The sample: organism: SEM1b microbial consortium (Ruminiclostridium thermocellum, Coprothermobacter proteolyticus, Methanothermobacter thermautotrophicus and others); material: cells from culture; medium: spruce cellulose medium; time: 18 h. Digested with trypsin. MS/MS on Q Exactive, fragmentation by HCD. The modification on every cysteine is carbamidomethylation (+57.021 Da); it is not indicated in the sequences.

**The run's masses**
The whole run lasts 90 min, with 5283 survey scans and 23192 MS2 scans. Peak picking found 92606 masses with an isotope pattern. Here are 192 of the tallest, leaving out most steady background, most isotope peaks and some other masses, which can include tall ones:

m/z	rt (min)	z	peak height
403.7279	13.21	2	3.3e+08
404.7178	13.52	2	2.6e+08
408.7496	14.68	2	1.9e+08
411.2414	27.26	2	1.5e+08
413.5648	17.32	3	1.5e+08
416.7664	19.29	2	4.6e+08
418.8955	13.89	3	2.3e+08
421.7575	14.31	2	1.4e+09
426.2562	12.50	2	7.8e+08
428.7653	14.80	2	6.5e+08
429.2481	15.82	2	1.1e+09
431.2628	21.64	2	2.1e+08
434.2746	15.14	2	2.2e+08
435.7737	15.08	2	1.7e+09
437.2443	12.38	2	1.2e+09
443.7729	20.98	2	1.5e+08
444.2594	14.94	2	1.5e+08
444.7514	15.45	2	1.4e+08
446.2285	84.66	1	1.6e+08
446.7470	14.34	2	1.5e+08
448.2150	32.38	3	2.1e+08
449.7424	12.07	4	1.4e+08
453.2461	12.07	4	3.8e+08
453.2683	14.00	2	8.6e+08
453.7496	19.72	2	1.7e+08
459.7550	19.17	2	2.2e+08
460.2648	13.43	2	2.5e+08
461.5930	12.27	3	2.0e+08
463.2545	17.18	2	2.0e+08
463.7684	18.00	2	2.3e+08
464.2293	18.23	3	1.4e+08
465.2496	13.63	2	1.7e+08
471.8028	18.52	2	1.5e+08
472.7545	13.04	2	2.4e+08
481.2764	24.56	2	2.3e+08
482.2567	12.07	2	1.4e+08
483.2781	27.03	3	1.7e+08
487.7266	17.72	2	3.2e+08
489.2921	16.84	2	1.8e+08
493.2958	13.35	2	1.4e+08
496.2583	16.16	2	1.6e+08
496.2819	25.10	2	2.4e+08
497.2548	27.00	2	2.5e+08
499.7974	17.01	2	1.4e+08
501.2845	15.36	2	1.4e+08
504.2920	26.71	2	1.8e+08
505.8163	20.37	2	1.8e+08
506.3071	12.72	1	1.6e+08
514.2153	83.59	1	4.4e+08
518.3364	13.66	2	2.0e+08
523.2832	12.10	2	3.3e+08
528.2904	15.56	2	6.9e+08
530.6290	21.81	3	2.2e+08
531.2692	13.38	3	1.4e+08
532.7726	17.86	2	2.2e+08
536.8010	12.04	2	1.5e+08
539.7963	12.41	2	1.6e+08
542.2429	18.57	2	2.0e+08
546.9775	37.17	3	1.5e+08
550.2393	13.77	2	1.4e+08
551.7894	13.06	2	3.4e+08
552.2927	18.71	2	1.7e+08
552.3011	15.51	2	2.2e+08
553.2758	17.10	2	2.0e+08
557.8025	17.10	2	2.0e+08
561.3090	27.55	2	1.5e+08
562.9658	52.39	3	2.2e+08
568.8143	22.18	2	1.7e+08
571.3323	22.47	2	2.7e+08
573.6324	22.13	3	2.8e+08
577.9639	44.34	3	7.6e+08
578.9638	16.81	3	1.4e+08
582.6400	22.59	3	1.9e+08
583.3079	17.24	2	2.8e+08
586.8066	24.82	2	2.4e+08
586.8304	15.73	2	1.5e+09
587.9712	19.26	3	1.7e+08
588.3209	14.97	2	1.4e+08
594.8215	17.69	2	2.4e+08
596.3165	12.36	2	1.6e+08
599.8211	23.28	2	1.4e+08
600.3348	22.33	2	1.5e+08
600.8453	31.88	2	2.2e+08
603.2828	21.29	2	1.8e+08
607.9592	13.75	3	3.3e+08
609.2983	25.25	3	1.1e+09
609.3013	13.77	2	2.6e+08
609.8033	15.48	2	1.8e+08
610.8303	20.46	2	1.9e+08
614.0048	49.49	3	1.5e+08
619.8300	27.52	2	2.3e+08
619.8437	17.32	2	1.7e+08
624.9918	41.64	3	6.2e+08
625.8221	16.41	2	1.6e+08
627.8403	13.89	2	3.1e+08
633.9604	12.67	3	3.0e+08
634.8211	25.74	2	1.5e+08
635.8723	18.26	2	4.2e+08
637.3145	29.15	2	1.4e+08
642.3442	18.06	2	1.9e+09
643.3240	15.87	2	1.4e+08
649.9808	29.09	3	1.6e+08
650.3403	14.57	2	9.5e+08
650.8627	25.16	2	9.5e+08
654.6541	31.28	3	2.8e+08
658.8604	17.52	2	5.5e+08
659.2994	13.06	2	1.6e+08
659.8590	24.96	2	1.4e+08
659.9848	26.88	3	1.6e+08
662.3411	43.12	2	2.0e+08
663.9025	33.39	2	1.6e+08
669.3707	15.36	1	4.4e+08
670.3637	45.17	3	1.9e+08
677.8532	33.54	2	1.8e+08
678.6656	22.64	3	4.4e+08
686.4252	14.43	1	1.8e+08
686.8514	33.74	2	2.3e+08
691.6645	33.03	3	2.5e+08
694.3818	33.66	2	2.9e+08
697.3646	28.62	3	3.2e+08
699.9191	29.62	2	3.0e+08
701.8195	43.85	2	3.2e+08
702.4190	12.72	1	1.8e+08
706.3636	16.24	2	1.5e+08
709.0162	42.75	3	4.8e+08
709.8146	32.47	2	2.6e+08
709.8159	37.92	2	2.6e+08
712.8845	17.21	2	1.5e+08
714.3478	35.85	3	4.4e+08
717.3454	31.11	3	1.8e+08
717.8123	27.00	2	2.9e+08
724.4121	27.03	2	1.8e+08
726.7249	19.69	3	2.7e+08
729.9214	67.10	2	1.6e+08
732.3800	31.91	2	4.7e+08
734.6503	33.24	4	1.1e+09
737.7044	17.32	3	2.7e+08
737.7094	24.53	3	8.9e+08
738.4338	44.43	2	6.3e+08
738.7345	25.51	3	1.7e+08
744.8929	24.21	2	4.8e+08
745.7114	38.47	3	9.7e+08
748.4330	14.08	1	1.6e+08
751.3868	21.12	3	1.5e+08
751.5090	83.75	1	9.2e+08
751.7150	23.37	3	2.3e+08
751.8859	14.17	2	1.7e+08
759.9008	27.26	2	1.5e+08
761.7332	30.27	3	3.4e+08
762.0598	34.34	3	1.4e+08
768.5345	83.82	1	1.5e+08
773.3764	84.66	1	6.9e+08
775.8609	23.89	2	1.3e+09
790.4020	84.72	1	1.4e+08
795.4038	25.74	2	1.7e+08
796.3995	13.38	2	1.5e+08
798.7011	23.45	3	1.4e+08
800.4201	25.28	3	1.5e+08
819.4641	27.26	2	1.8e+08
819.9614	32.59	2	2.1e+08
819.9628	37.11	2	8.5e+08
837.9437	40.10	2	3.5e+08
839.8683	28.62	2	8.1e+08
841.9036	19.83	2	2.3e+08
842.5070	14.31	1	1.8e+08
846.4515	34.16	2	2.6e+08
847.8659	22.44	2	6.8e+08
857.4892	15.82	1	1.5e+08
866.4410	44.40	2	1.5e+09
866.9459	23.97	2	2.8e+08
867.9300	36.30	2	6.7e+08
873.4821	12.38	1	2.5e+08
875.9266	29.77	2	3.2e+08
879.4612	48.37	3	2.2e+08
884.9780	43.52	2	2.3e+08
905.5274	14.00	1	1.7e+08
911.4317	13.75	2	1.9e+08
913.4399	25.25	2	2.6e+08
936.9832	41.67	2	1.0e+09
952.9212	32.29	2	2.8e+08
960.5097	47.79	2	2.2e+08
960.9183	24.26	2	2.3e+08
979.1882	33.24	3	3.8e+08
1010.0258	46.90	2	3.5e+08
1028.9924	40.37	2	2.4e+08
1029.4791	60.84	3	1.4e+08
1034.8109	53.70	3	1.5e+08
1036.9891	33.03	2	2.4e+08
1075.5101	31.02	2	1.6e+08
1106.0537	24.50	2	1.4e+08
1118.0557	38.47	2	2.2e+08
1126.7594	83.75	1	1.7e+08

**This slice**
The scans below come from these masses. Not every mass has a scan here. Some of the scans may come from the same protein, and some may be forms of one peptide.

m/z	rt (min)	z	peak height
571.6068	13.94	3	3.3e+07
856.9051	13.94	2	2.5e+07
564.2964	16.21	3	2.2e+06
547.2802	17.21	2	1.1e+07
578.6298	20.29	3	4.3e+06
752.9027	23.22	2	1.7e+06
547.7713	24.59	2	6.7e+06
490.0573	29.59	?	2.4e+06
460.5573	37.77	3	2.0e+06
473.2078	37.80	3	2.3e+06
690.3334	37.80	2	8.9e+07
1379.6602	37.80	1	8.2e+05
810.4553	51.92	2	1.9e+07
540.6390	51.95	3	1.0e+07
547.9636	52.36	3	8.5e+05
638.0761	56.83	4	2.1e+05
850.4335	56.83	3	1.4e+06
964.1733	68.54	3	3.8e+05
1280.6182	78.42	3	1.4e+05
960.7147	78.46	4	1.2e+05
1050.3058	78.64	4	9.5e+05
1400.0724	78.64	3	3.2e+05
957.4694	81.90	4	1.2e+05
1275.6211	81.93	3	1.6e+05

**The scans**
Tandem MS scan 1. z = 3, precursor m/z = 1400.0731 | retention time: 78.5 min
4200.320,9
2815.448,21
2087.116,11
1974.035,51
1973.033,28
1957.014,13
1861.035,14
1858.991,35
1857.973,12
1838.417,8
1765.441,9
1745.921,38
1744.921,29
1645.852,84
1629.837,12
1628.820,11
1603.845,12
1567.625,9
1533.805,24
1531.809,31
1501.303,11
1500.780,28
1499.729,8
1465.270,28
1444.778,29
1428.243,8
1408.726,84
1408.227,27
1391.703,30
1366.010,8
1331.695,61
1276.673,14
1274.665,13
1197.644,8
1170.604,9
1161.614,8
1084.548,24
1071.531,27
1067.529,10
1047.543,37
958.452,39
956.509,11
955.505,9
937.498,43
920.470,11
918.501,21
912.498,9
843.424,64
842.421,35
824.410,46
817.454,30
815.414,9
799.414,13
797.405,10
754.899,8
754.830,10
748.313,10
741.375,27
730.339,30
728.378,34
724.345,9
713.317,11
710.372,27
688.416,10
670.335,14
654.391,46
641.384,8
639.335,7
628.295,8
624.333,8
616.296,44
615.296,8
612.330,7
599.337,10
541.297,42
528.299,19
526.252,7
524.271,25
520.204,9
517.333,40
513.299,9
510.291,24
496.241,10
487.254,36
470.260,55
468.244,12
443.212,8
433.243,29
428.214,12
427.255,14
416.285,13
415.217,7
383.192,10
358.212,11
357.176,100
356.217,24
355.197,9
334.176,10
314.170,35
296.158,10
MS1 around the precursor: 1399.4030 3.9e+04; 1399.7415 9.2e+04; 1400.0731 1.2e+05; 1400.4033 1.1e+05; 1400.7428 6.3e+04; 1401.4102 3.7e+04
Leading candidate: NIELAEATLELAIPIFEEN[Deamidated]IDLVNSLGNIETYHTGLVK at M+1 [70%] / NIELAEATLELAIPIFEENIDLVNSLGNIETYHTGLVK at M+2 [15%]
From: a variant or close relative of F420-non-reducing hydrogenase subunit A (mvhA, Q50783, Methanothermobacter thermautotrophicus)
Matched peaks, assuming the first: 296.158 is int(ELA-H2O); 314.170 is int(ELA); 356.217 is int(IEL); 357.176 is b(3); 358.212 is int(PIF); 415.217 is int(EATL); 416.285 is y(4); 427.255 is int(IELA); 443.212 is int(ELAE); 470.260 is b(4); 487.254 is int(PIFE); 513.299 is a(5); 517.333 is y(5); 524.271 is y(9) 2+; 541.297 is b(5); 616.296 is int(PIFEE); 654.391 is y(6); 670.335 is b(6); 724.345 is b(7)-NH3; 741.375 is b(7); 817.454 is y(7); 824.410 is b(8)-H2O; 842.421 is b(8); 843.424 is b(8) isotope; 918.501 is y(8); 937.498 is b(9)-H2O; 955.505 is b(9); 956.509 is b(9) isotope; 1047.543 is y(9); 1067.529 is b(10)-NH3; 1084.548 is b(10); 1197.644 is b(11); 1274.665 is y(11); 1331.695 is y(12); 1408.726 is y(25) 2+; 1444.778 is y(13); 1465.270 is y(26) 2+; 1500.780 is y(27) 2+; 1531.809 is y(14); 1628.820 is y(15)-NH3; 1629.837 is y(15)-NH3 isotope; 1645.852 is y(15); 1744.921 is y(16); 1745.921 is y(16) isotope; 1973.033 is y(18); 1974.035 is y(18) isotope

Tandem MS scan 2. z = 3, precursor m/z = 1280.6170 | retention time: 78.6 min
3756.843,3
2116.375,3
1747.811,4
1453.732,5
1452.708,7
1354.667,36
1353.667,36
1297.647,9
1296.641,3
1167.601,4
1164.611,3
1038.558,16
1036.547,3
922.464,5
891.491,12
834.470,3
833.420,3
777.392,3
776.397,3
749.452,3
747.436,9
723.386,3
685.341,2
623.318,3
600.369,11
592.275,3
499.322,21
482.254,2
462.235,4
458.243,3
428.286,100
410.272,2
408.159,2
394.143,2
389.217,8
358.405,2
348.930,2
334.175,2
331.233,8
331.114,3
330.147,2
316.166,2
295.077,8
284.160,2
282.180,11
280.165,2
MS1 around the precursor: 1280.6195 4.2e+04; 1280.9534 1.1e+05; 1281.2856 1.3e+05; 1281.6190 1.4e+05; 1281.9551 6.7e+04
Leading candidate: FLQSFVEALQNTTDIGSELM[Oxidation]M[Oxidation]VGEEFGSFTAPALK [90%]
From: TldD/PmbA family protein, putative (COPRO5265_0060, B5Y6N5, Coprothermobacter proteolyticus)
Matched peaks: 282.180 is int(PAL); 295.077 is int(M[Oxidation]M[Oxidation]); 316.166 is int(SFV-H2O); 331.233 is y(3); 334.175 is int(SFV); 389.217 is b(3); 394.143 is int(M[Oxidation]M[Oxidation]V); 408.159 is int(LM[Oxidation]M[Oxidation]); 410.272 is y(4)-H2O; 428.286 is y(4); 458.243 is b(4)-H2O; 462.235 is int(QSFV); 499.322 is y(5); 600.369 is y(6); 623.318 is b(5); 747.436 is y(7); 833.420 is b(7)-H2O; 834.470 is y(8); 891.491 is y(9); 922.464 is b(8); 1038.558 is y(10); 1167.601 is y(11); 1296.641 is y(12); 1353.667 is y(13); 1354.667 is y(13) isotope

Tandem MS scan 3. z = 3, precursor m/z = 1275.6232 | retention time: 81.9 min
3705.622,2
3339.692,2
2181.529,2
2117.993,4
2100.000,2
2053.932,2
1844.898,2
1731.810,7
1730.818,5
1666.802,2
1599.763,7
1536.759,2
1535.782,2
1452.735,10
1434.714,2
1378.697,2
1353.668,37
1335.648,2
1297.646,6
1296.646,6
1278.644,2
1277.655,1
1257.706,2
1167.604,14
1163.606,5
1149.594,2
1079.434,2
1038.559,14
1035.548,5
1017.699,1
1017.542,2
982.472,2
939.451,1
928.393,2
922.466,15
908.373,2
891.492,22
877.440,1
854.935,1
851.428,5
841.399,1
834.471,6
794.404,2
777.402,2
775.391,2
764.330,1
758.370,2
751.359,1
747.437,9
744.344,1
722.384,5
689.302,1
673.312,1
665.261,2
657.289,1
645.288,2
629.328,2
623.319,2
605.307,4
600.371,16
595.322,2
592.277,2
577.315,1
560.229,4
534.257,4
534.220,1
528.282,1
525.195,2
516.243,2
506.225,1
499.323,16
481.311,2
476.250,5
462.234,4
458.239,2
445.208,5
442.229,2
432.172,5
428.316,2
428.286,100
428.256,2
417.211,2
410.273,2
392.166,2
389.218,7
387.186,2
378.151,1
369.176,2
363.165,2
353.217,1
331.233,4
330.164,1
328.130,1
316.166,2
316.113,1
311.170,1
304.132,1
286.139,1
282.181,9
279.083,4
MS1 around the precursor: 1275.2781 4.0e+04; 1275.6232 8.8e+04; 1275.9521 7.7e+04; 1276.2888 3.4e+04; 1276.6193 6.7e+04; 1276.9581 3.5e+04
Leading candidate: FLQSFVEALQNTTDIGSELMM[Oxidation]VGEEFGSFTAPALK at M+1 [95%] / FLQSFVEALQNTTDIGSELM[Oxidation]MVGEEFGSFTAPALK at M+1 [5%]
From: TldD/PmbA family protein, putative (COPRO5265_0060, B5Y6N5, Coprothermobacter proteolyticus)
Matched peaks, assuming the first: 279.083 is int(MM[Oxidation]); 282.181 is int(PAL); 286.139 is int(DIG); 304.132 is int(M[Oxidation]VG); 316.113 is int(GEE); 330.164 is int(TDI); 331.233 is y(3); 353.217 is int(APAL); 363.165 is int(QSF); 378.151 is int(MM[Oxidation]V); 387.186 is int(TDIG); 389.218 is b(3); 392.166 is int(LMM[Oxidation]); 410.273 is y(4)-H2O; 417.211 is int(FTAP); 428.286 is y(4); 432.172 is int(NTTD); 442.229 is int(EALQ); 458.239 is b(4)-H2O; 462.234 is int(QSFV); 476.250 is b(4); 499.323 is y(5); 595.322 is a(5); 600.371 is y(6); 605.307 is b(5)-H2O; 623.319 is b(5); 722.384 is b(6); 747.437 is y(7); 834.471 is y(8); 851.428 is b(7); 891.492 is y(9); 922.466 is b(8); 1017.542 is b(9)-H2O; 1035.548 is b(9); 1038.559 is y(10); 1149.594 is y(11)-H2O; 1163.606 is b(10); 1167.604 is y(11); 1277.655 is b(11); 1278.644 is y(12)-H2O; 1296.646 is y(12); 1297.646 is y(12) isotope; 1335.648 is y(13)-H2O; 1353.668 is y(13); 1378.697 is b(12); 1434.714 is y(14)-H2O; 1452.735 is y(14); 1599.763 is y(15); 1666.802 is y(16)-CH4SO; 1730.818 is y(16); 1731.810 is y(16) isotope

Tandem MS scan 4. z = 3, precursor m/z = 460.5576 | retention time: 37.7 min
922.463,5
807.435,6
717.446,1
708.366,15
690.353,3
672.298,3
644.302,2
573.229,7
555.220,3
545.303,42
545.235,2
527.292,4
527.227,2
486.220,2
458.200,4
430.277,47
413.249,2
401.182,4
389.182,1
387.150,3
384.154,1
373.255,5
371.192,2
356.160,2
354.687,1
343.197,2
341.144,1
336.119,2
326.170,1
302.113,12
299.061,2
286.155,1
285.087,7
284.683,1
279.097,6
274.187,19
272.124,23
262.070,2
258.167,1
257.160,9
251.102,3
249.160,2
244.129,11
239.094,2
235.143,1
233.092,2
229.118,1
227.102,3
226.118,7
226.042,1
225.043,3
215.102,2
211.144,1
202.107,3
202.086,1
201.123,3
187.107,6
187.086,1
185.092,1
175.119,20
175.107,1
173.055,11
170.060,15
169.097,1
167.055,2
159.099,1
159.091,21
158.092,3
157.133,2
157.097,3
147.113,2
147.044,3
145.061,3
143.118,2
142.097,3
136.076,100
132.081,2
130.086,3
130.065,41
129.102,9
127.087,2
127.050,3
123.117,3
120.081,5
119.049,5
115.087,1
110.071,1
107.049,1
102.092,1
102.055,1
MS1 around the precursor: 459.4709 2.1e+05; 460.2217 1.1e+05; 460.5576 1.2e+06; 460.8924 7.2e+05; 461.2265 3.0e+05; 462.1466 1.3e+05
Leading candidate: DGVWDVYDGVVR [99%]
From: a variant or close relative of F420-non-reducing hydrogenase subunit A (mvhA, Q50783, Methanothermobacter thermautotrophicus)
Matched peaks: 129.102 is int(GV-CO); 136.076 is imm(Y); 145.061 is a(2); 157.097 is int(GV); 158.092 is y(1)-NH3; 159.091 is imm(W); 173.055 is b(2); 175.119 is y(1); 187.107 is int(DV-CO); 215.102 is int(DV); 244.129 is a(3); 251.102 is int(YD-CO); 257.160 is y(2)-NH3; 272.124 is b(3); 274.187 is y(2); 279.097 is int(YD); 286.155 is int(VW); 302.113 is int(WD); 336.119 is int(YDG); 354.687 is y(6) 2+; 371.192 is int(DGVV); 373.255 is y(3); 401.182 is int(VWD); 413.249 is y(4)-NH3; 430.277 is y(4); 458.200 is b(4); 527.292 is y(5)-H2O; 545.235 is a(5); 545.303 is y(5); 555.220 is b(5)-H2O; 573.229 is b(5); 644.302 is a(6); 672.298 is b(6); 690.353 is y(6)-H2O; 708.366 is y(6); 807.435 is y(7); 922.463 is y(8)

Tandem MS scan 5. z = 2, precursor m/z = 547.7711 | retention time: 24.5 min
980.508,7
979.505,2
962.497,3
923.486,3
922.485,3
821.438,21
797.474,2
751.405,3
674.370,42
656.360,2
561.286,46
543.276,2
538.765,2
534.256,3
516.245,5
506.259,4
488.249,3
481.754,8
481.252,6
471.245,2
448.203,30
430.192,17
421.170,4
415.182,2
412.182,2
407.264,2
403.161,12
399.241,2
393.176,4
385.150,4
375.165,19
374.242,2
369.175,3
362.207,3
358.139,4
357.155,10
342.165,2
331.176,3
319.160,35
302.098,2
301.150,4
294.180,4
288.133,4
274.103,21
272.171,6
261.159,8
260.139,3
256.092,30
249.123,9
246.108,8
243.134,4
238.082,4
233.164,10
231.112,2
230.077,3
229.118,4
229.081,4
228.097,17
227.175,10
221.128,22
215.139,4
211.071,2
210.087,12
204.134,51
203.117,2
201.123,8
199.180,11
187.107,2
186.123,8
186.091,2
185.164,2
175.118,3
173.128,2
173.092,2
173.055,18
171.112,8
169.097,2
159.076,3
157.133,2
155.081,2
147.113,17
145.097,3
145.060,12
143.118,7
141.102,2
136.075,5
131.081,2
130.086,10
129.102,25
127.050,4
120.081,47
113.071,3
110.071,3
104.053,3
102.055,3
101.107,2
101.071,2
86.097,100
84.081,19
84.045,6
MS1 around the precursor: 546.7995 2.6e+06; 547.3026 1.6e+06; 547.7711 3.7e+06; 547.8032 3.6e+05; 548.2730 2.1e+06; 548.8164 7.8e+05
Leading candidate: N[Deamidated]GTFLIEDGK [99%]
From: TldD/PmbA family protein, putative (COPRO5265_0060, B5Y6N5, Coprothermobacter proteolyticus)
Matched peaks: 84.045 is imm(E-H2O); 84.081 is imm(K-NH3); 86.097 is imm(L/I); 101.107 is imm(K); 102.055 is imm(E); 120.081 is imm(F); 129.102 is y(1)-H2O; 130.086 is y(1)-NH3; 131.081 is int(GT-CO); 145.060 is a(2); 147.113 is y(1); 159.076 is int(GT); 173.055 is b(2); 186.123 is y(2)-H2O; 187.107 is y(2)-NH3; 199.180 is int(LI-CO); 204.134 is y(2); 215.139 is int(IE-CO); 221.128 is int(TF-CO); 227.175 is int(LI); 231.112 is int(TF-H2O); 233.164 is int(FL-CO); 243.134 is int(IE); 246.108 is a(3); 249.123 is int(TF); 256.092 is b(3)-H2O; 261.159 is int(FL); 274.103 is b(3); 301.150 is y(3)-H2O; 302.098 is int(EDG); 319.160 is y(3); 362.207 is int(TFL); 374.242 is int(FLI); 393.176 is a(4); 403.161 is b(4)-H2O; 415.182 is int(IEDG); 421.170 is b(4); 430.192 is y(4)-H2O; 448.203 is y(4); 471.245 is int(LIED); 481.252 is y(9)-H2O 2+; 506.259 is a(5); 516.245 is b(5)-H2O; 534.256 is b(5); 538.765 is precursor-H2O 2+; 543.276 is y(5)-H2O; 561.286 is y(5); 656.360 is y(6)-H2O; 674.370 is y(6); 821.438 is y(7); 922.485 is y(8); 923.486 is y(8) isotope; 979.505 is y(9)

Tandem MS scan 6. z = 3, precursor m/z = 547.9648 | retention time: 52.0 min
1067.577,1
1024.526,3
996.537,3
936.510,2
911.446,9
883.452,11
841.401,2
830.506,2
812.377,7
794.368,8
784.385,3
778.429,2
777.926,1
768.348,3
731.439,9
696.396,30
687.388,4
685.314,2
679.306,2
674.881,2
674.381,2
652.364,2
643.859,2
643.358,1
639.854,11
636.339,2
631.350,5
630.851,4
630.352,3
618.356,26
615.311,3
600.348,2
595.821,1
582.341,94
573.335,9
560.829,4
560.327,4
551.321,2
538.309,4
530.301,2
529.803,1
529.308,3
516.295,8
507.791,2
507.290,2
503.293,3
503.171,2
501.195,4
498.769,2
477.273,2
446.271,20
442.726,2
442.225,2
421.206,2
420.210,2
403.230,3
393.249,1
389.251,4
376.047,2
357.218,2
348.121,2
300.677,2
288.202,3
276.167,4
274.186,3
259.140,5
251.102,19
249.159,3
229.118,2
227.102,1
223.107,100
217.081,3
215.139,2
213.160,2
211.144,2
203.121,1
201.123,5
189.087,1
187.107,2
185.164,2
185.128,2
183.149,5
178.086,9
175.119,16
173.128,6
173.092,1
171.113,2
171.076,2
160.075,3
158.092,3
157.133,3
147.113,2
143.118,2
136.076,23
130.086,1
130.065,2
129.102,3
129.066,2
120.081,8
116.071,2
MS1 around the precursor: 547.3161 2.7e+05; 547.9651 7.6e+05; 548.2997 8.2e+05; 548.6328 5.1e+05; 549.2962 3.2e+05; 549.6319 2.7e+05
Leading candidate: SYLDPLTVLATGITR + a sodium ion in place of a proton (+21.982 Da) (site open) [90%]
From: TldD/PmbA family protein, putative (COPRO5265_0060, B5Y6N5, Coprothermobacter proteolyticus)
Matched peaks: 136.076 is imm(Y); 143.118 is int(GI-CO); 157.133 is int(LA-CO); 158.092 is y(1)-NH3; 171.113 is int(GI); 173.092 is int(AT); 173.128 is int(TV-CO); 175.119 is y(1); 183.149 is int(PL-CO); 185.128 is int(LA); 185.164 is int(VL-CO); 201.123 is int(TV); 211.144 is int(PL); 213.160 is int(VL); 215.139 is int(LT); 223.107 is a(2); 251.102 is b(2); 259.140 is y(2)-NH3; 276.167 is y(2); 300.677 is y(6)-H2O 2+; 357.218 is y(7)-H2O 2+; 389.251 is y(3); 446.271 is y(4); 501.195 is b(4); 529.308 is y(5)-H2O; 600.348 is y(6)-H2O; 618.356 is y(6); 630.851 is y(12)-H2O 2+; 631.350 is y(12)-H2O 2+ isotope; 639.854 is y(12) 2+; 687.388 is y(13)-H2O 2+; 696.396 is y(13) 2+; 731.439 is y(7); 777.926 is y(14) 2+; 778.429 is y(14) 2+ isotope; 784.385 is a(7); 794.368 is b(7)-H2O; 812.377 is b(7); 830.506 is y(8); 883.452 is a(8); 911.446 is b(8); 996.537 is a(9); 1024.526 is b(9)

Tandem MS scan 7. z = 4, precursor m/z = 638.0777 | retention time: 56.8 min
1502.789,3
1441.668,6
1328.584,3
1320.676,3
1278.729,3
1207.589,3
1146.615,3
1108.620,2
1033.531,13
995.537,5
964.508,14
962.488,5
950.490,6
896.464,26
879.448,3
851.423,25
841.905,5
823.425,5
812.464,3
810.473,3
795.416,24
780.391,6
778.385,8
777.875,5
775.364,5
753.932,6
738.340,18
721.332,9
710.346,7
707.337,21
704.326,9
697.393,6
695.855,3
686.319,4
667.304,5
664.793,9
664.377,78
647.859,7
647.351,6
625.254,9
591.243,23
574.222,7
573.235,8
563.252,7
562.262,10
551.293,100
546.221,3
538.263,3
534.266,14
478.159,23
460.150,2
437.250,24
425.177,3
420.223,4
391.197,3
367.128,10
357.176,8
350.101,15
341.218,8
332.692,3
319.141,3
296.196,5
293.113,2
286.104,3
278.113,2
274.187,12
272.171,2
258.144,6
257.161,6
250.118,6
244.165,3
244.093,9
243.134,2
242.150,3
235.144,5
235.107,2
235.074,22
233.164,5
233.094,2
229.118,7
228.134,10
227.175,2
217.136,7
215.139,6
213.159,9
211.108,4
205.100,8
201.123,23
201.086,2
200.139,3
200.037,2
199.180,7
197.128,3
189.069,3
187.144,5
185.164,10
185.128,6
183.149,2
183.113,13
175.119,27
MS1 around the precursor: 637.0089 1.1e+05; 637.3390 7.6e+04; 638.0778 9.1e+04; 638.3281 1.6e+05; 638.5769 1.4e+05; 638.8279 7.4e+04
Leading candidate: SM[Oxidation]DQLIAETEHGIIVTMLNYVR [90%]
From: TldD/PmbA family protein, putative (COPRO5265_0060, B5Y6N5, Coprothermobacter proteolyticus)
Matched peaks: 175.119 is y(1); 183.113 is int(VT-H2O); 185.128 is int(IA); 185.164 is int(IV-CO); 199.180 is int(LI-CO); 200.139 is int(LN-CO); 201.086 is int(AE); 201.123 is int(VT); 205.100 is int(TM-CO); 213.159 is int(IV); 227.175 is int(LI); 228.134 is int(LN); 233.094 is int(TM); 235.074 is b(2); 242.150 is int(QL); 244.093 is int(DQ); 250.118 is int(NY-CO); 257.161 is y(2)-NH3; 274.187 is y(2); 278.113 is int(NY); 286.104 is b(3)-CH4SO; 332.692 is y(5) 2+; 350.101 is b(3); 357.176 is int(DQL); 391.197 is int(LNY); 420.223 is y(3)-NH3; 425.177 is int(TEHG); 437.250 is y(3); 460.150 is b(4)-H2O; 478.159 is b(4); 534.266 is y(4)-NH3; 551.293 is y(4); 563.252 is a(5); 573.235 is b(5)-H2O; 574.222 is b(5)-NH3; 591.243 is b(5); 647.351 is y(5)-NH3; 664.377 is y(5); 664.793 is b(12) 2+; 686.319 is b(6)-H2O; 704.326 is b(6); 721.332 is b(13) 2+; 775.364 is b(7); 777.875 is b(14) 2+; 778.385 is y(6)-NH3; 795.416 is y(6); 896.464 is y(7); 995.537 is y(8); 1108.620 is y(9); 1278.729 is y(11); 1328.584 is b(12); 1441.668 is b(13)

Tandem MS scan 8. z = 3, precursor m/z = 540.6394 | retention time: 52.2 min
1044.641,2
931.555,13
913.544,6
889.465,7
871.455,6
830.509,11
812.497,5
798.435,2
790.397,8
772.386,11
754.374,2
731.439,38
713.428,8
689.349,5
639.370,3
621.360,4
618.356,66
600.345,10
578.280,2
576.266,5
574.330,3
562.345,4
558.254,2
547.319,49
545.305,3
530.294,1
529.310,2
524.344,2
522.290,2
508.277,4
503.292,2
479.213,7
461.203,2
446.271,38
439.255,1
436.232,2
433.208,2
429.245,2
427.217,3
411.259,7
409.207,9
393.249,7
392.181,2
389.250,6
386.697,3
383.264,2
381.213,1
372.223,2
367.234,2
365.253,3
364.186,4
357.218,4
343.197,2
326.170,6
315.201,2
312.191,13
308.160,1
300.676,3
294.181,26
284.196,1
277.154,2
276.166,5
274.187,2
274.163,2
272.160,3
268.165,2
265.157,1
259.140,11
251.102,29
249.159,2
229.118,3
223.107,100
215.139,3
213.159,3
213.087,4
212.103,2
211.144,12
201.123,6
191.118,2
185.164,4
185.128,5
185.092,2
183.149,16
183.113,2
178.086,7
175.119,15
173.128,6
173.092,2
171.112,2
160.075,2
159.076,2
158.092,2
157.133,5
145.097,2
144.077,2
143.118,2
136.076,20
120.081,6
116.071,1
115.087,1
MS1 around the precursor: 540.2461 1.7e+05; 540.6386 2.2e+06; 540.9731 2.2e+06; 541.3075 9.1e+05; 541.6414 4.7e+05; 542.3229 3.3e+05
Against scan 6, this peptide measures about 21.98 Da lighter. Shared peaks include that scan's b(2), y(1), y(2), y(3), y(4), y(6), y(7) and y(8). Moved by the same mass: that scan's b(4) to 479.213, b(7) to 790.397, b(8) to 889.465.
Leading candidate: SYLDPLTVLATGITR [99%]
From: TldD/PmbA family protein, putative (COPRO5265_0060, B5Y6N5, Coprothermobacter proteolyticus)
Matched peaks: 136.076 is imm(Y); 143.118 is int(GI-CO); 145.097 is int(AT-CO); 157.133 is int(LA-CO); 158.092 is y(1)-NH3; 159.076 is int(TG); 171.112 is int(GI); 173.092 is int(AT); 173.128 is int(TV-CO); 175.119 is y(1); 183.113 is int(TV-H2O); 183.149 is int(PL-CO); 185.092 is int(DP-CO); 185.128 is int(LA); 185.164 is int(VL-CO); 201.123 is int(TV); 211.144 is int(PL); 213.087 is int(DP); 213.159 is int(VL); 215.139 is int(LT); 223.107 is a(2); 229.118 is int(LD); 249.159 is int(YL-CO); 251.102 is b(2); 259.140 is y(2)-NH3; 265.157 is y(5)-H2O 2+; 272.160 is int(TGI); 274.163 is y(5) 2+; 276.166 is y(2); 277.154 is int(YL); 284.196 is int(VLA); 294.181 is int(PLT-H2O); 300.676 is y(6)-H2O 2+; 312.191 is int(PLT); 326.170 is int(LDP); 343.197 is int(LATG); 357.218 is y(7)-H2O 2+; 364.186 is b(3); 372.223 is y(3)-NH3; 389.250 is y(3); 392.181 is int(YLD); 411.259 is int(PLTV); 427.217 is int(DPLT); 429.245 is y(4)-NH3; 439.255 is int(LDPL); 446.271 is y(4); 461.203 is b(4)-H2O; 479.213 is b(4); 524.344 is int(PLTVL); 529.310 is y(5)-H2O; 530.294 is y(5)-NH3; 547.319 is y(5); 558.254 is b(5)-H2O; 562.345 is y(11)-H2O 2+; 576.266 is b(5); 600.345 is y(6)-H2O; 618.356 is y(6); 689.349 is b(6); 713.428 is y(7)-H2O; 731.439 is y(7); 772.386 is b(7)-H2O; 790.397 is b(7); 812.497 is y(8)-H2O; 830.509 is y(8); 871.455 is b(8)-H2O; 889.465 is b(8); 913.544 is y(9)-H2O; 931.555 is y(9); 1044.641 is y(10)

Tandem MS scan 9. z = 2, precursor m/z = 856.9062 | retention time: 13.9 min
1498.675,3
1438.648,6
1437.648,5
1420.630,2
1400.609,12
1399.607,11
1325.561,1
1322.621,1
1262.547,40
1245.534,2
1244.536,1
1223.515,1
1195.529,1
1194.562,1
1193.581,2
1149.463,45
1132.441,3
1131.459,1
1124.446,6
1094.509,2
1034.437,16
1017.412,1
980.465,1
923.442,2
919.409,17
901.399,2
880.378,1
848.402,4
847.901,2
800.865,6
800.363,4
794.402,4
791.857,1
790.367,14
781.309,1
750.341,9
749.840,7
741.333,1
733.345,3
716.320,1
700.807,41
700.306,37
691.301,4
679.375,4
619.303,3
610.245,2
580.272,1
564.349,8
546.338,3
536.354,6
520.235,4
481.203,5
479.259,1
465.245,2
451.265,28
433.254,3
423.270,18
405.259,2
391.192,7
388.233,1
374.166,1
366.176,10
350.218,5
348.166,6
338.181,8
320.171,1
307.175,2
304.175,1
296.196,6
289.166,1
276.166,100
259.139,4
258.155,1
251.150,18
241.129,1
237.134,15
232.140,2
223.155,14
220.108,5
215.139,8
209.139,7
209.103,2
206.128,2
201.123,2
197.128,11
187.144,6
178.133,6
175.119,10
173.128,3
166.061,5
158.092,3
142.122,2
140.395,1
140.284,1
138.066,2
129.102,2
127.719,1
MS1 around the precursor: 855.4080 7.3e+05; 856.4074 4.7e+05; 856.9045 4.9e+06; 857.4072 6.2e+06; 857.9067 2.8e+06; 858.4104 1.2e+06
Leading candidate: ITVHLDDEGNVEDTR [99%]
From: a variant or close relative of F420-non-reducing hydrogenase subunit A (mvhA, Q50783, Methanothermobacter thermautotrophicus)
Matched peaks: 158.092 is y(1)-NH3; 173.128 is int(TV-CO); 175.119 is y(1); 187.144 is a(2); 197.128 is b(2)-H2O; 201.123 is int(TV); 209.139 is int(VH-CO); 215.139 is b(2); 223.155 is int(HL-CO); 237.134 is int(VH); 251.150 is int(HL); 258.155 is y(2)-H2O; 259.139 is y(2)-NH3; 276.166 is y(2); 296.196 is b(3)-H2O; 320.171 is int(TVH-H2O); 338.181 is int(TVH); 350.218 is int(VHL); 366.176 is int(HLD); 374.166 is y(3)-NH3; 391.192 is y(3); 423.270 is a(4); 433.254 is b(4)-H2O; 451.265 is b(4); 465.245 is int(VHLD); 481.203 is int(HLDD); 520.235 is y(4); 536.354 is a(5); 546.338 is b(5)-H2O; 564.349 is b(5); 619.303 is y(5); 679.375 is b(6); 691.301 is y(12)-H2O 2+; 700.306 is y(12) 2+; 700.807 is y(12) 2+ isotope; 716.320 is y(6)-NH3; 733.345 is y(6); 741.333 is y(13)-NH3 2+; 749.840 is y(13) 2+; 750.341 is y(13) 2+ isotope; 790.367 is y(7); 791.857 is y(14)-NH3 2+; 794.402 is b(7); 800.363 is y(14) 2+; 800.865 is y(14) 2+ isotope; 847.901 is precursor-H2O 2+; 848.402 is precursor-H2O 2+ isotope; 901.399 is y(8)-H2O; 919.409 is y(8); 923.442 is b(8); 980.465 is b(9); 1017.412 is y(9)-NH3; 1034.437 is y(9); 1094.509 is b(10); 1131.459 is y(10)-H2O; 1132.441 is y(10)-NH3; 1149.463 is y(10); 1193.581 is b(11); 1244.536 is y(11)-H2O; 1245.534 is y(11)-H2O isotope; 1262.547 is y(11); 1322.621 is b(12); 1399.607 is y(12); 1400.609 is y(12) isotope; 1420.630 is b(13)-NH3; 1437.648 is b(13); 1438.648 is b(13) isotope; 1498.675 is y(13)

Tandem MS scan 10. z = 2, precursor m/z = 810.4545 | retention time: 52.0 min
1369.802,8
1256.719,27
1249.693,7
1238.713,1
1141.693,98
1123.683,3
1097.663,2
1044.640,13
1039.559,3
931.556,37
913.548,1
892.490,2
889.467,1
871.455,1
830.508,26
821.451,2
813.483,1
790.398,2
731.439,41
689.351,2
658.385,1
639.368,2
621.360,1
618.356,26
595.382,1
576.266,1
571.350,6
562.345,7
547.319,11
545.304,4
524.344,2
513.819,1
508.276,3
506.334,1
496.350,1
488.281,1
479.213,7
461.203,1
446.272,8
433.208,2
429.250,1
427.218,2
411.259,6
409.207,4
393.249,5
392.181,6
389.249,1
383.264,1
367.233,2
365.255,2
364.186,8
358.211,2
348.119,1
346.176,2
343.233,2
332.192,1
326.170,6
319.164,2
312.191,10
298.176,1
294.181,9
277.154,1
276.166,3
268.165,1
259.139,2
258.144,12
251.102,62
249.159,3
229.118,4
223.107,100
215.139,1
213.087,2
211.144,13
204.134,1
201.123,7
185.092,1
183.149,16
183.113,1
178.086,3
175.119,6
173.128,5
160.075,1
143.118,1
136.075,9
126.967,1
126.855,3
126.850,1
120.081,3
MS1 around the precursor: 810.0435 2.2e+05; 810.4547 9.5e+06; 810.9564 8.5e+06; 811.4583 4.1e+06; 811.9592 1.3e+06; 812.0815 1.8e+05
Same neutral mass as scan 8, at another charge and at about the same time. Recurring here: that scan's y(3), y(4), y(5), y(6), y(7), y(8), y(9) and y(10).
Leading candidate: SYLDPLTVLATGITR [99%]
From: TldD/PmbA family protein, putative (COPRO5265_0060, B5Y6N5, Coprothermobacter proteolyticus)
Matched peaks: 136.075 is imm(Y); 175.119 is y(1); 183.149 is int(PL-CO); 185.092 is int(DP-CO); 211.144 is int(PL); 213.087 is int(DP); 215.139 is int(LT); 223.107 is a(2); 229.118 is int(LD); 249.159 is int(YL-CO); 251.102 is b(2); 259.139 is y(2)-NH3; 276.166 is y(2); 277.154 is int(YL); 294.181 is int(PLT-H2O); 312.191 is int(PLT); 326.170 is int(LDP); 346.176 is b(3)-H2O; 364.186 is b(3); 389.249 is y(3); 392.181 is int(YLD); 411.259 is int(PLTV); 427.218 is int(DPLT); 446.272 is y(4); 461.203 is b(4)-H2O; 479.213 is b(4); 513.819 is y(10)-H2O 2+; 524.344 is int(PLTVL); 547.319 is y(5); 562.345 is y(11)-H2O 2+; 571.350 is y(11) 2+; 576.266 is b(5); 595.382 is int(PLTVLA); 618.356 is y(6); 689.351 is b(6); 731.439 is y(7); 790.398 is b(7); 813.483 is y(8)-NH3; 830.508 is y(8); 871.455 is b(8)-H2O; 889.467 is b(8); 913.548 is y(9)-H2O; 931.556 is y(9); 1044.640 is y(10); 1123.683 is y(11)-H2O; 1141.693 is y(11); 1238.713 is y(12)-H2O; 1256.719 is y(12); 1369.802 is y(13)
Looks chimeric with: SLGLPLFAYLGGVQGK [z=2] - 201.123 is b(2); 204.134 is y(2); 258.144 is b(3); 332.192 is y(3); 488.281 is y(5); 545.304 is y(6); 658.385 is y(7); 821.451 is y(8); 892.490 is y(9); 1039.559 is y(10); 1249.693 is y(12)

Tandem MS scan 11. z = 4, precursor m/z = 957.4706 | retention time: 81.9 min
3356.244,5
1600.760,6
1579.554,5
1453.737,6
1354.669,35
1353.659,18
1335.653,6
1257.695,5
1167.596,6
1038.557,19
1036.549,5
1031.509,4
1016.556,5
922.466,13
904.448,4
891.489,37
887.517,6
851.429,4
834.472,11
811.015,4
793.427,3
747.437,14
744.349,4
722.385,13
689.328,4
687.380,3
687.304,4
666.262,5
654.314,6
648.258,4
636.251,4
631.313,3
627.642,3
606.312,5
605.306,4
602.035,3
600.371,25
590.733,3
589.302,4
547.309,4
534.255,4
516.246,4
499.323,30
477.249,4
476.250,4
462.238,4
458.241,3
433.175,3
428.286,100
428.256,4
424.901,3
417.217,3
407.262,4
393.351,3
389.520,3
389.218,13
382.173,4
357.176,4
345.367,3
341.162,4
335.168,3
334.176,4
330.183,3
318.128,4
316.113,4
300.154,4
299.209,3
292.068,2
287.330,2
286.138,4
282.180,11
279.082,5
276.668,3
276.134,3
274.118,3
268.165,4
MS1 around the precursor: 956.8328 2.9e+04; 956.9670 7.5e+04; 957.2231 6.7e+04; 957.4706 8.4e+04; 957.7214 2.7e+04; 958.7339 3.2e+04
Leading candidate: FLQSFVEALQNTTDIGSELM[Oxidation]MVGEEFGSFTAPALK at M+3 [50%] / FLQSFVEALQNTTDIGSELMM[Oxidation]VGEEFGSFTAPALK at M+3 [35%]
From: TldD/PmbA family protein, putative (COPRO5265_0060, B5Y6N5, Coprothermobacter proteolyticus)
Matched peaks, assuming the first: 279.082 is int(M[Oxidation]M); 282.180 is int(PAL); 286.138 is int(DIG); 300.154 is int(VEA); 316.113 is int(GEE); 318.128 is int(TTD); 334.176 is int(SFV); 389.218 is b(3); 428.286 is y(4); 458.241 is b(4)-H2O; 476.250 is b(4); 499.323 is y(5); 600.371 is y(6); 605.306 is b(5)-H2O; 606.312 is b(5)-H2O isotope; 722.385 is b(6); 747.437 is y(7); 834.472 is y(8); 851.429 is b(7); 891.489 is y(9); 904.448 is b(8)-H2O; 922.466 is b(8); 1038.557 is y(10); 1167.596 is y(11); 1335.653 is y(13)-H2O; 1353.659 is y(13); 1354.669 is y(13) isotope

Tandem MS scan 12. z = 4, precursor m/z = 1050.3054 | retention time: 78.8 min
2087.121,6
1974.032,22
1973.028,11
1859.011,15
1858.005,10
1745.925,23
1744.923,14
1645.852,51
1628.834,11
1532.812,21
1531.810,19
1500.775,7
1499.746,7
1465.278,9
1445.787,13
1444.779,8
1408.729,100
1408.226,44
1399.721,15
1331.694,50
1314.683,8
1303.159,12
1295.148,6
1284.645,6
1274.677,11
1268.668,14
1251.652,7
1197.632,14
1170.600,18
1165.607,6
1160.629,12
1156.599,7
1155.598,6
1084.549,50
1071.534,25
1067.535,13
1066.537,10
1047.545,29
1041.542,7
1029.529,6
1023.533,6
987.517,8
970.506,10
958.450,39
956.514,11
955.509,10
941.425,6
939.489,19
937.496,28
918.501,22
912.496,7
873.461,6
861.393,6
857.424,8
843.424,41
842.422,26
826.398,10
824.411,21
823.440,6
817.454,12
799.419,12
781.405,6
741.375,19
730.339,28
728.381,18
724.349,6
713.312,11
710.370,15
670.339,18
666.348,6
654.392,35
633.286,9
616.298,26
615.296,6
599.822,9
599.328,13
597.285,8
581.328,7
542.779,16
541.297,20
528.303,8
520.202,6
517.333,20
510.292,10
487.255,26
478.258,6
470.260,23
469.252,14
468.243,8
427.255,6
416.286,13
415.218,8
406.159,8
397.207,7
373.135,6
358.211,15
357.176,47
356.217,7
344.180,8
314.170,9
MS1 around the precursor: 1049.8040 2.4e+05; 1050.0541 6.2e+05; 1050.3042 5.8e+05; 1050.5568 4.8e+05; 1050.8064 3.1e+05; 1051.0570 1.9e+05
Leading candidate: NIELAEATLELAIPIFEENIDLVNSLGNIETYHTGLVK at M+2 [80%] / NIELAEATLELAIPIFEEN[Deamidated]IDLVNSLGNIETYHTGLVK at M+1 [15%]
From: a variant or close relative of F420-non-reducing hydrogenase subunit A (mvhA, Q50783, Methanothermobacter thermautotrophicus)
Matched peaks, assuming the first: 314.170 is int(ELA); 344.180 is int(TLE); 356.217 is int(IEL); 357.176 is b(3); 358.211 is int(PIF); 373.135 is int(EEN); 406.159 is int(FEE); 415.218 is int(EATL); 416.286 is y(4); 427.255 is int(IELA); 470.260 is b(4); 487.255 is int(PIFE); 517.333 is y(5); 520.202 is int(FEEN); 541.297 is b(5); 616.298 is int(PIFEE); 654.392 is y(6); 666.348 is y(12) 2+; 670.339 is b(6); 724.349 is b(7)-NH3; 730.339 is int(PIFEEN); 741.375 is b(7); 817.454 is y(7); 824.411 is b(8)-H2O; 842.422 is b(8); 843.424 is b(8) isotope; 918.501 is y(8); 937.496 is b(9)-H2O; 955.509 is b(9); 956.514 is b(9) isotope; 1029.529 is y(9)-H2O; 1047.545 is y(9); 1066.537 is b(10)-H2O; 1067.535 is b(10)-H2O isotope; 1084.549 is b(10); 1156.599 is y(21)-NH3 2+; 1160.629 is y(10); 1197.632 is b(11); 1251.652 is b(12)-NH3; 1268.668 is b(12); 1274.677 is y(11); 1303.159 is y(23) 2+; 1331.694 is y(12); 1399.721 is y(25)-NH3 2+; 1408.226 is y(25) 2+; 1408.729 is y(25) 2+ isotope; 1444.779 is y(13); 1445.787 is y(13) isotope; 1531.810 is y(14); 1532.812 is y(14) isotope; 1628.834 is y(15)-NH3; 1645.852 is y(15); 1744.923 is y(16); 1745.925 is y(16) isotope; 1858.005 is y(17); 1859.011 is y(17) isotope; 1973.028 is y(18); 1974.032 is y(18) isotope

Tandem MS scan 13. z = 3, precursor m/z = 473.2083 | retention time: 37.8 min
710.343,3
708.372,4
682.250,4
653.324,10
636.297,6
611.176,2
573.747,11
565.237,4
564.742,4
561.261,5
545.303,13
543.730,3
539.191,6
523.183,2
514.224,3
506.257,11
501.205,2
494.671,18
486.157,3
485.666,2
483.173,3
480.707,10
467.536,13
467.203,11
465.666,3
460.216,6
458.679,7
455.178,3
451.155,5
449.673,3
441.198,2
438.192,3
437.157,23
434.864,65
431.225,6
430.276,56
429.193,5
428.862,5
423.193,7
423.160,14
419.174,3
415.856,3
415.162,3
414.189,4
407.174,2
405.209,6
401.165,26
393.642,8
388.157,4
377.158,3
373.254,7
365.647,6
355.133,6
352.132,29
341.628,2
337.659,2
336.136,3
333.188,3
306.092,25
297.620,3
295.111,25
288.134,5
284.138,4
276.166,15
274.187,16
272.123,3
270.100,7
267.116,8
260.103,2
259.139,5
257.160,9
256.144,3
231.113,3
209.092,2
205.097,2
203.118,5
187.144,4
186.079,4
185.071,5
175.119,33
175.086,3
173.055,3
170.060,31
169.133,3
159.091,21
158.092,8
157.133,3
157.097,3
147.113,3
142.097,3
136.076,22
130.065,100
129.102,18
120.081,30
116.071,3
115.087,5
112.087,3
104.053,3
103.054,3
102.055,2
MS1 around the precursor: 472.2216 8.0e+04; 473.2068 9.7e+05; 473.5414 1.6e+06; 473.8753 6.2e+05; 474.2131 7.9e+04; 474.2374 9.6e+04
Relative to scan 4, this peptide measures about 37.95 Da heavier. Recurring here: that scan's b(2), b(3), y(1), y(2), y(3), y(4), y(5) and y(6). Moved by the same mass: scan 4's b(5) to 611.176.
Leading candidate: DGVWDVYDGVVR with a calcium ion in place of two protons (+37.947 Da); the site is not settled [90%]
From: a variant or close relative of F420-non-reducing hydrogenase subunit A (mvhA, Q50783, Methanothermobacter thermautotrophicus)
Matched peaks: 112.087 is imm(R-NH3); 136.076 is imm(Y); 158.092 is y(1)-NH3; 159.091 is imm(W); 173.055 is b(2); 175.119 is y(1); 257.160 is y(2)-NH3; 272.123 is b(3); 274.187 is y(2); 373.254 is y(3); 415.856 is y(10) 3+; 430.276 is y(4); 434.864 is y(11) 3+; 467.203 is precursor-H2O 3+; 467.536 is precursor-H2O 3+ isotope; 480.707 is y(8) 2+; 545.303 is y(5); 564.742 is y(9)-H2O 2+; 565.237 is y(9)-NH3 2+; 573.747 is y(9) 2+; 611.176 is b(5); 708.372 is y(6)

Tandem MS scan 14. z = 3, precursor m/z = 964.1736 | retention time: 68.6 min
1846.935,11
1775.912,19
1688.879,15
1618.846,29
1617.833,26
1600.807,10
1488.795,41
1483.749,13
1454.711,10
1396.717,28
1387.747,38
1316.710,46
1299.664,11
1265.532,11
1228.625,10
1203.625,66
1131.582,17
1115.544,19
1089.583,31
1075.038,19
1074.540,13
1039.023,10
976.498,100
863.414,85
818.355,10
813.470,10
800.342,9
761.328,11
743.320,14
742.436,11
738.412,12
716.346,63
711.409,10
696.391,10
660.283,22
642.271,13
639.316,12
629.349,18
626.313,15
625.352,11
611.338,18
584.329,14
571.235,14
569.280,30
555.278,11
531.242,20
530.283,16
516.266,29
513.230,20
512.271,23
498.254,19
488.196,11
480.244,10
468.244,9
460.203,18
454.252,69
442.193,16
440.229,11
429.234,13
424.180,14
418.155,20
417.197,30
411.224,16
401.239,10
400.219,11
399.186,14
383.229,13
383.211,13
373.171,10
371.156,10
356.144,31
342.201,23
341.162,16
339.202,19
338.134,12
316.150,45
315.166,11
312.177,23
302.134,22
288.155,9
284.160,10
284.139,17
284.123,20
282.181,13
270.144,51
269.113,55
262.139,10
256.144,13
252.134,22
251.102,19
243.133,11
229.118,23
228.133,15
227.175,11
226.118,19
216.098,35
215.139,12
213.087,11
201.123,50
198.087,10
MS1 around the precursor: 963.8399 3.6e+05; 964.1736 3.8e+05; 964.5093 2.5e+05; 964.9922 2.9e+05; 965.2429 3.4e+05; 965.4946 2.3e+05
Leading candidate: VTSLDLLATEASAETALNILFFDAAHR at M+1 [99%]
From: General secretion pathway protein E (epsE, B5Y9C5, Coprothermobacter proteolyticus)
Matched peaks: 201.123 is b(2); 227.175 is int(LL); 228.133 is int(LN); 229.118 is int(LD); 270.144 is b(3)-H2O; 284.123 is int(ATE-H2O); 288.155 is b(3); 302.134 is int(ATE); 312.177 is y(2); 316.150 is int(SLD); 342.201 is int(LDL); 373.171 is int(ATEA); 383.211 is y(3); 383.229 is b(4)-H2O; 400.219 is int(TALN); 401.239 is b(4); 417.197 is int(TSLD); 429.234 is int(SLDL); 454.252 is y(4); 480.244 is y(8)-NH3 2+; 498.254 is b(5)-H2O; 516.266 is b(5); 569.280 is y(5); 611.338 is b(6)-H2O; 629.349 is b(6); 716.346 is y(6); 742.436 is b(7); 813.470 is b(8); 863.414 is y(7); 976.498 is y(8); 1039.023 is y(19) 2+; 1074.540 is y(20) 2+; 1075.038 is y(20) 2+ isotope; 1089.583 is y(9); 1203.625 is y(10); 1316.710 is y(11); 1387.747 is y(12); 1488.795 is y(13); 1600.807 is y(14)-NH3; 1617.833 is y(14); 1618.846 is y(14) isotope; 1688.879 is y(15); 1775.912 is y(16); 1846.935 is y(17)

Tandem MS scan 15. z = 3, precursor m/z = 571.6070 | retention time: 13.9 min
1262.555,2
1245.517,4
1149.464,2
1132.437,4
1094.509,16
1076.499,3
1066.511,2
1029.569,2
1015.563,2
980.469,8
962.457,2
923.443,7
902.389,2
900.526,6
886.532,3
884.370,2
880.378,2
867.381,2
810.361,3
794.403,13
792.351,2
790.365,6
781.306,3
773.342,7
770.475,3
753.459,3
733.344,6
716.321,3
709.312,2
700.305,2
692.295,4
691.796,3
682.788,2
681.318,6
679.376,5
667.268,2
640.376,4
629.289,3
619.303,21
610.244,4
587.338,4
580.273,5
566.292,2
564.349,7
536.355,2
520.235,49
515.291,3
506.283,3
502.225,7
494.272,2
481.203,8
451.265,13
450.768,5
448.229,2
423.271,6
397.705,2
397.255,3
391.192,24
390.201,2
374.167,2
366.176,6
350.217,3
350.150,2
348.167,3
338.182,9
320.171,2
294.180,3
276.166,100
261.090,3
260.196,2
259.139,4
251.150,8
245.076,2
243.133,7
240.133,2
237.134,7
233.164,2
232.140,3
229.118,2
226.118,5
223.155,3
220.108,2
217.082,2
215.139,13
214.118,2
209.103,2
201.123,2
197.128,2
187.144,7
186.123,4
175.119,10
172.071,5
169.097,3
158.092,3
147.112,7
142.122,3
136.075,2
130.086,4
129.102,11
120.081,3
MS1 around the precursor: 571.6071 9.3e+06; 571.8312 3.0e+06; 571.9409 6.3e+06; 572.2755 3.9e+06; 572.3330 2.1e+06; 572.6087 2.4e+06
Same neutral mass as scan 9, in a different charge state and at about the same time. Recurring here: that scan's y(3), y(4), y(5), y(6), y(7), y(10), y(11) and y(12) 2+.
Leading candidate: ITVHLDDEGNVEDTR [99%]
From: a variant or close relative of F420-non-reducing hydrogenase subunit A (mvhA, Q50783, Methanothermobacter thermautotrophicus)
Matched peaks: 158.092 is y(1)-NH3; 172.071 is int(GN); 175.119 is y(1); 186.123 is int(NV-CO); 187.144 is a(2); 197.128 is b(2)-H2O; 201.123 is int(TV); 214.118 is int(NV); 215.139 is b(2); 217.082 is int(DT); 223.155 is int(HL-CO); 229.118 is int(LD); 237.134 is int(VH); 245.076 is int(DE); 251.150 is int(HL); 259.139 is y(2)-NH3; 276.166 is y(2); 320.171 is int(TVH-H2O); 338.182 is int(TVH); 350.217 is int(VHL); 366.176 is int(HLD); 374.167 is y(3)-NH3; 391.192 is y(3); 397.705 is b(7) 2+; 423.271 is a(4); 451.265 is b(4); 481.203 is int(HLDD); 502.225 is y(4)-H2O; 520.235 is y(4); 536.355 is a(5); 564.349 is b(5); 619.303 is y(5); 679.376 is b(6); 691.796 is y(12)-NH3 2+; 692.295 is y(12)-NH3 2+ isotope; 700.305 is y(12) 2+; 716.321 is y(6)-NH3; 733.344 is y(6); 773.342 is y(7)-NH3; 790.365 is y(7); 794.403 is b(7); 902.389 is y(8)-NH3; 923.443 is b(8); 962.457 is b(9)-H2O; 980.469 is b(9); 1066.511 is a(10); 1076.499 is b(10)-H2O; 1094.509 is b(10); 1132.437 is y(10)-NH3; 1149.464 is y(10); 1245.517 is y(11)-NH3; 1262.555 is y(11)

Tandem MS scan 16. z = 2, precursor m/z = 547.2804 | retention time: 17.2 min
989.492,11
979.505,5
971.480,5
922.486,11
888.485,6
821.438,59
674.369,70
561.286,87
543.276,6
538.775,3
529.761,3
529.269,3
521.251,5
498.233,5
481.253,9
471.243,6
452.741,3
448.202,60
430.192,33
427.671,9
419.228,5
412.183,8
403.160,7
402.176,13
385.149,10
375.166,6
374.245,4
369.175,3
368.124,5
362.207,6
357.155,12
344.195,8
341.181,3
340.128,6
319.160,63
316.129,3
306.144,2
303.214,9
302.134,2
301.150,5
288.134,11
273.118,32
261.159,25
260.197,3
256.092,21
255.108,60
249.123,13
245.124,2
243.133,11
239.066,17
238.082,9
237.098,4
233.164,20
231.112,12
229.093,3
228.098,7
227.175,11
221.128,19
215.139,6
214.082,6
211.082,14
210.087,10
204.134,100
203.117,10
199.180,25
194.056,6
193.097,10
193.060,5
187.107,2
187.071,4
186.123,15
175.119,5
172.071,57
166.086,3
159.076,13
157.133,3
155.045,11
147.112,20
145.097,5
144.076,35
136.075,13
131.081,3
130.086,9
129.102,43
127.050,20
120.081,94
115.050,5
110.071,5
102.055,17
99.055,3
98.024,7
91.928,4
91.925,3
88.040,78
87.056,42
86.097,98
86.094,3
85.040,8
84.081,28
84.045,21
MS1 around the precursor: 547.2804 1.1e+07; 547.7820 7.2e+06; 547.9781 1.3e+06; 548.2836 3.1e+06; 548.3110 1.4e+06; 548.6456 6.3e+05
Compared with scan 5, the neutral mass is about 0.98 Da lighter. The peaks in common include that scan's y(2), y(3), y(4), y(5), y(6), y(7), y(8) and y(9). Moved by the same mass: scan 5's b(2) to 172.071, b(3) to 273.118.
Leading candidate: NGTFLIEDGK [99%]
From: TldD/PmbA family protein, putative (COPRO5265_0060, B5Y6N5, Coprothermobacter proteolyticus)
Matched peaks: 84.045 is imm(E-H2O); 84.081 is imm(K-NH3); 86.097 is imm(L/I); 87.056 is a(1); 88.040 is imm(D); 102.055 is imm(E); 120.081 is imm(F); 129.102 is y(1)-H2O; 130.086 is y(1)-NH3; 131.081 is int(GT-CO); 144.076 is a(2); 147.112 is y(1); 155.045 is b(2)-NH3; 159.076 is int(GT); 172.071 is b(2); 186.123 is y(2)-H2O; 187.107 is y(2)-NH3; 199.180 is int(LI-CO); 204.134 is y(2); 215.139 is int(IE-CO); 221.128 is int(TF-CO); 227.175 is int(LI); 231.112 is int(TF-H2O); 233.164 is int(FL-CO); 243.133 is int(IE); 245.124 is a(3); 249.123 is int(TF); 255.108 is b(3)-H2O; 256.092 is b(3)-NH3; 261.159 is int(FL); 273.118 is b(3); 288.134 is int(GTF-H2O); 301.150 is y(3)-H2O; 302.134 is y(3)-NH3; 306.144 is int(GTF); 319.160 is y(3); 344.195 is int(TFL-H2O); 362.207 is int(TFL); 374.245 is int(FLI); 402.176 is b(4)-H2O; 403.160 is b(4)-NH3; 419.228 is int(GTFL); 430.192 is y(4)-H2O; 448.202 is y(4); 452.741 is y(8)-H2O 2+; 471.243 is int(LIED); 481.253 is y(9)-H2O 2+; 543.276 is y(5)-H2O; 561.286 is y(5); 674.369 is y(6); 821.438 is y(7); 922.486 is y(8); 979.505 is y(9)

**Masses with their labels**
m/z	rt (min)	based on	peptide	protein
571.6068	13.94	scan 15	ITVHLDDEGNVEDTR	a variant or close relative of mvhA
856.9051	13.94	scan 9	ITVHLDDEGNVEDTR	a variant or close relative of mvhA
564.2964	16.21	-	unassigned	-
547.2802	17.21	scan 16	NGTFLIEDGK	TldD/PmbA family protein, putative (B5Y6N5)
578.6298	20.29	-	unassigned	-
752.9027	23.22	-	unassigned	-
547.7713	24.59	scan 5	N[Deamidated]GTFLIEDGK	TldD/PmbA family protein, putative (B5Y6N5)
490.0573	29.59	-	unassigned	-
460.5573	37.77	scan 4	DGVWDVYDGVVR	a variant or close relative of mvhA
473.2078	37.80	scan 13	DGVWDVYDGVVR and a calcium ion in place of two protons (+37.947 Da), position not fixed by the fragments	a variant or close relative of mvhA
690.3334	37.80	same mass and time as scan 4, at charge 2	DGVWDVYDGVVR	a variant or close relative of mvhA
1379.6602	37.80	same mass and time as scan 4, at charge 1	DGVWDVYDGVVR	a variant or close relative of mvhA
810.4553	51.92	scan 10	SYLDPLTVLATGITR	TldD/PmbA family protein, putative (B5Y6N5)
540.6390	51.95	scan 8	SYLDPLTVLATGITR	TldD/PmbA family protein, putative (B5Y6N5)
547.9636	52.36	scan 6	SYLDPLTVLATGITR plus a sodium ion in place of a proton (+21.982 Da), site not determined	TldD/PmbA family protein, putative (B5Y6N5)
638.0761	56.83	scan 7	SM[Oxidation]DQLIAETEHGIIVTMLNYVR	TldD/PmbA family protein, putative (B5Y6N5)
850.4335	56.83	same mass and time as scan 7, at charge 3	SM[Oxidation]DQLIAETEHGIIVTMLNYVR	TldD/PmbA family protein, putative (B5Y6N5)
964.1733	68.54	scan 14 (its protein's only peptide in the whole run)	VTSLDLLATEASAETALNILFFDAAHR at M+1	epsE (rests on one peptide)
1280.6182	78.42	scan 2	FLQSFVEALQNTTDIGSELM[Oxidation]M[Oxidation]VGEEFGSFTAPALK	TldD/PmbA family protein, putative (B5Y6N5)
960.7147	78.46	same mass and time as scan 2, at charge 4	FLQSFVEALQNTTDIGSELM[Oxidation]M[Oxidation]VGEEFGSFTAPALK	TldD/PmbA family protein, putative (B5Y6N5)
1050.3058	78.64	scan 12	NIELAEATLELAIPIFEENIDLVNSLGNIETYHTGLVK at M+2 (uncertain)	a variant or close relative of mvhA
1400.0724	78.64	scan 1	NIELAEATLELAIPIFEEN[Deamidated]IDLVNSLGNIETYHTGLVK at M+1 (uncertain)	a variant or close relative of mvhA
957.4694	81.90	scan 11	FLQSFVEALQNTTDIGSELM[Oxidation]MVGEEFGSFTAPALK at M+3 (site uncertain)	TldD/PmbA family protein, putative (B5Y6N5)
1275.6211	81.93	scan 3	FLQSFVEALQNTTDIGSELMM[Oxidation]VGEEFGSFTAPALK at M+1 (site uncertain)	TldD/PmbA family protein, putative (B5Y6N5)

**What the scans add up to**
- Scans 1, 4, 9, 12, 13 and 15: 3 peptides of F420-non-reducing hydrogenase subunit A (mvhA, Q50783, Methanothermobacter thermautotrophicus) or of its close relatives.
- Scans 2, 3, 5, 6, 7, 8, 10, 11 and 16: 4 peptides of TldD/PmbA family protein, putative (COPRO5265_0060, B5Y6N5, Coprothermobacter proteolyticus). These scans cover residues 345-391 and 401-435 of its 442 residues.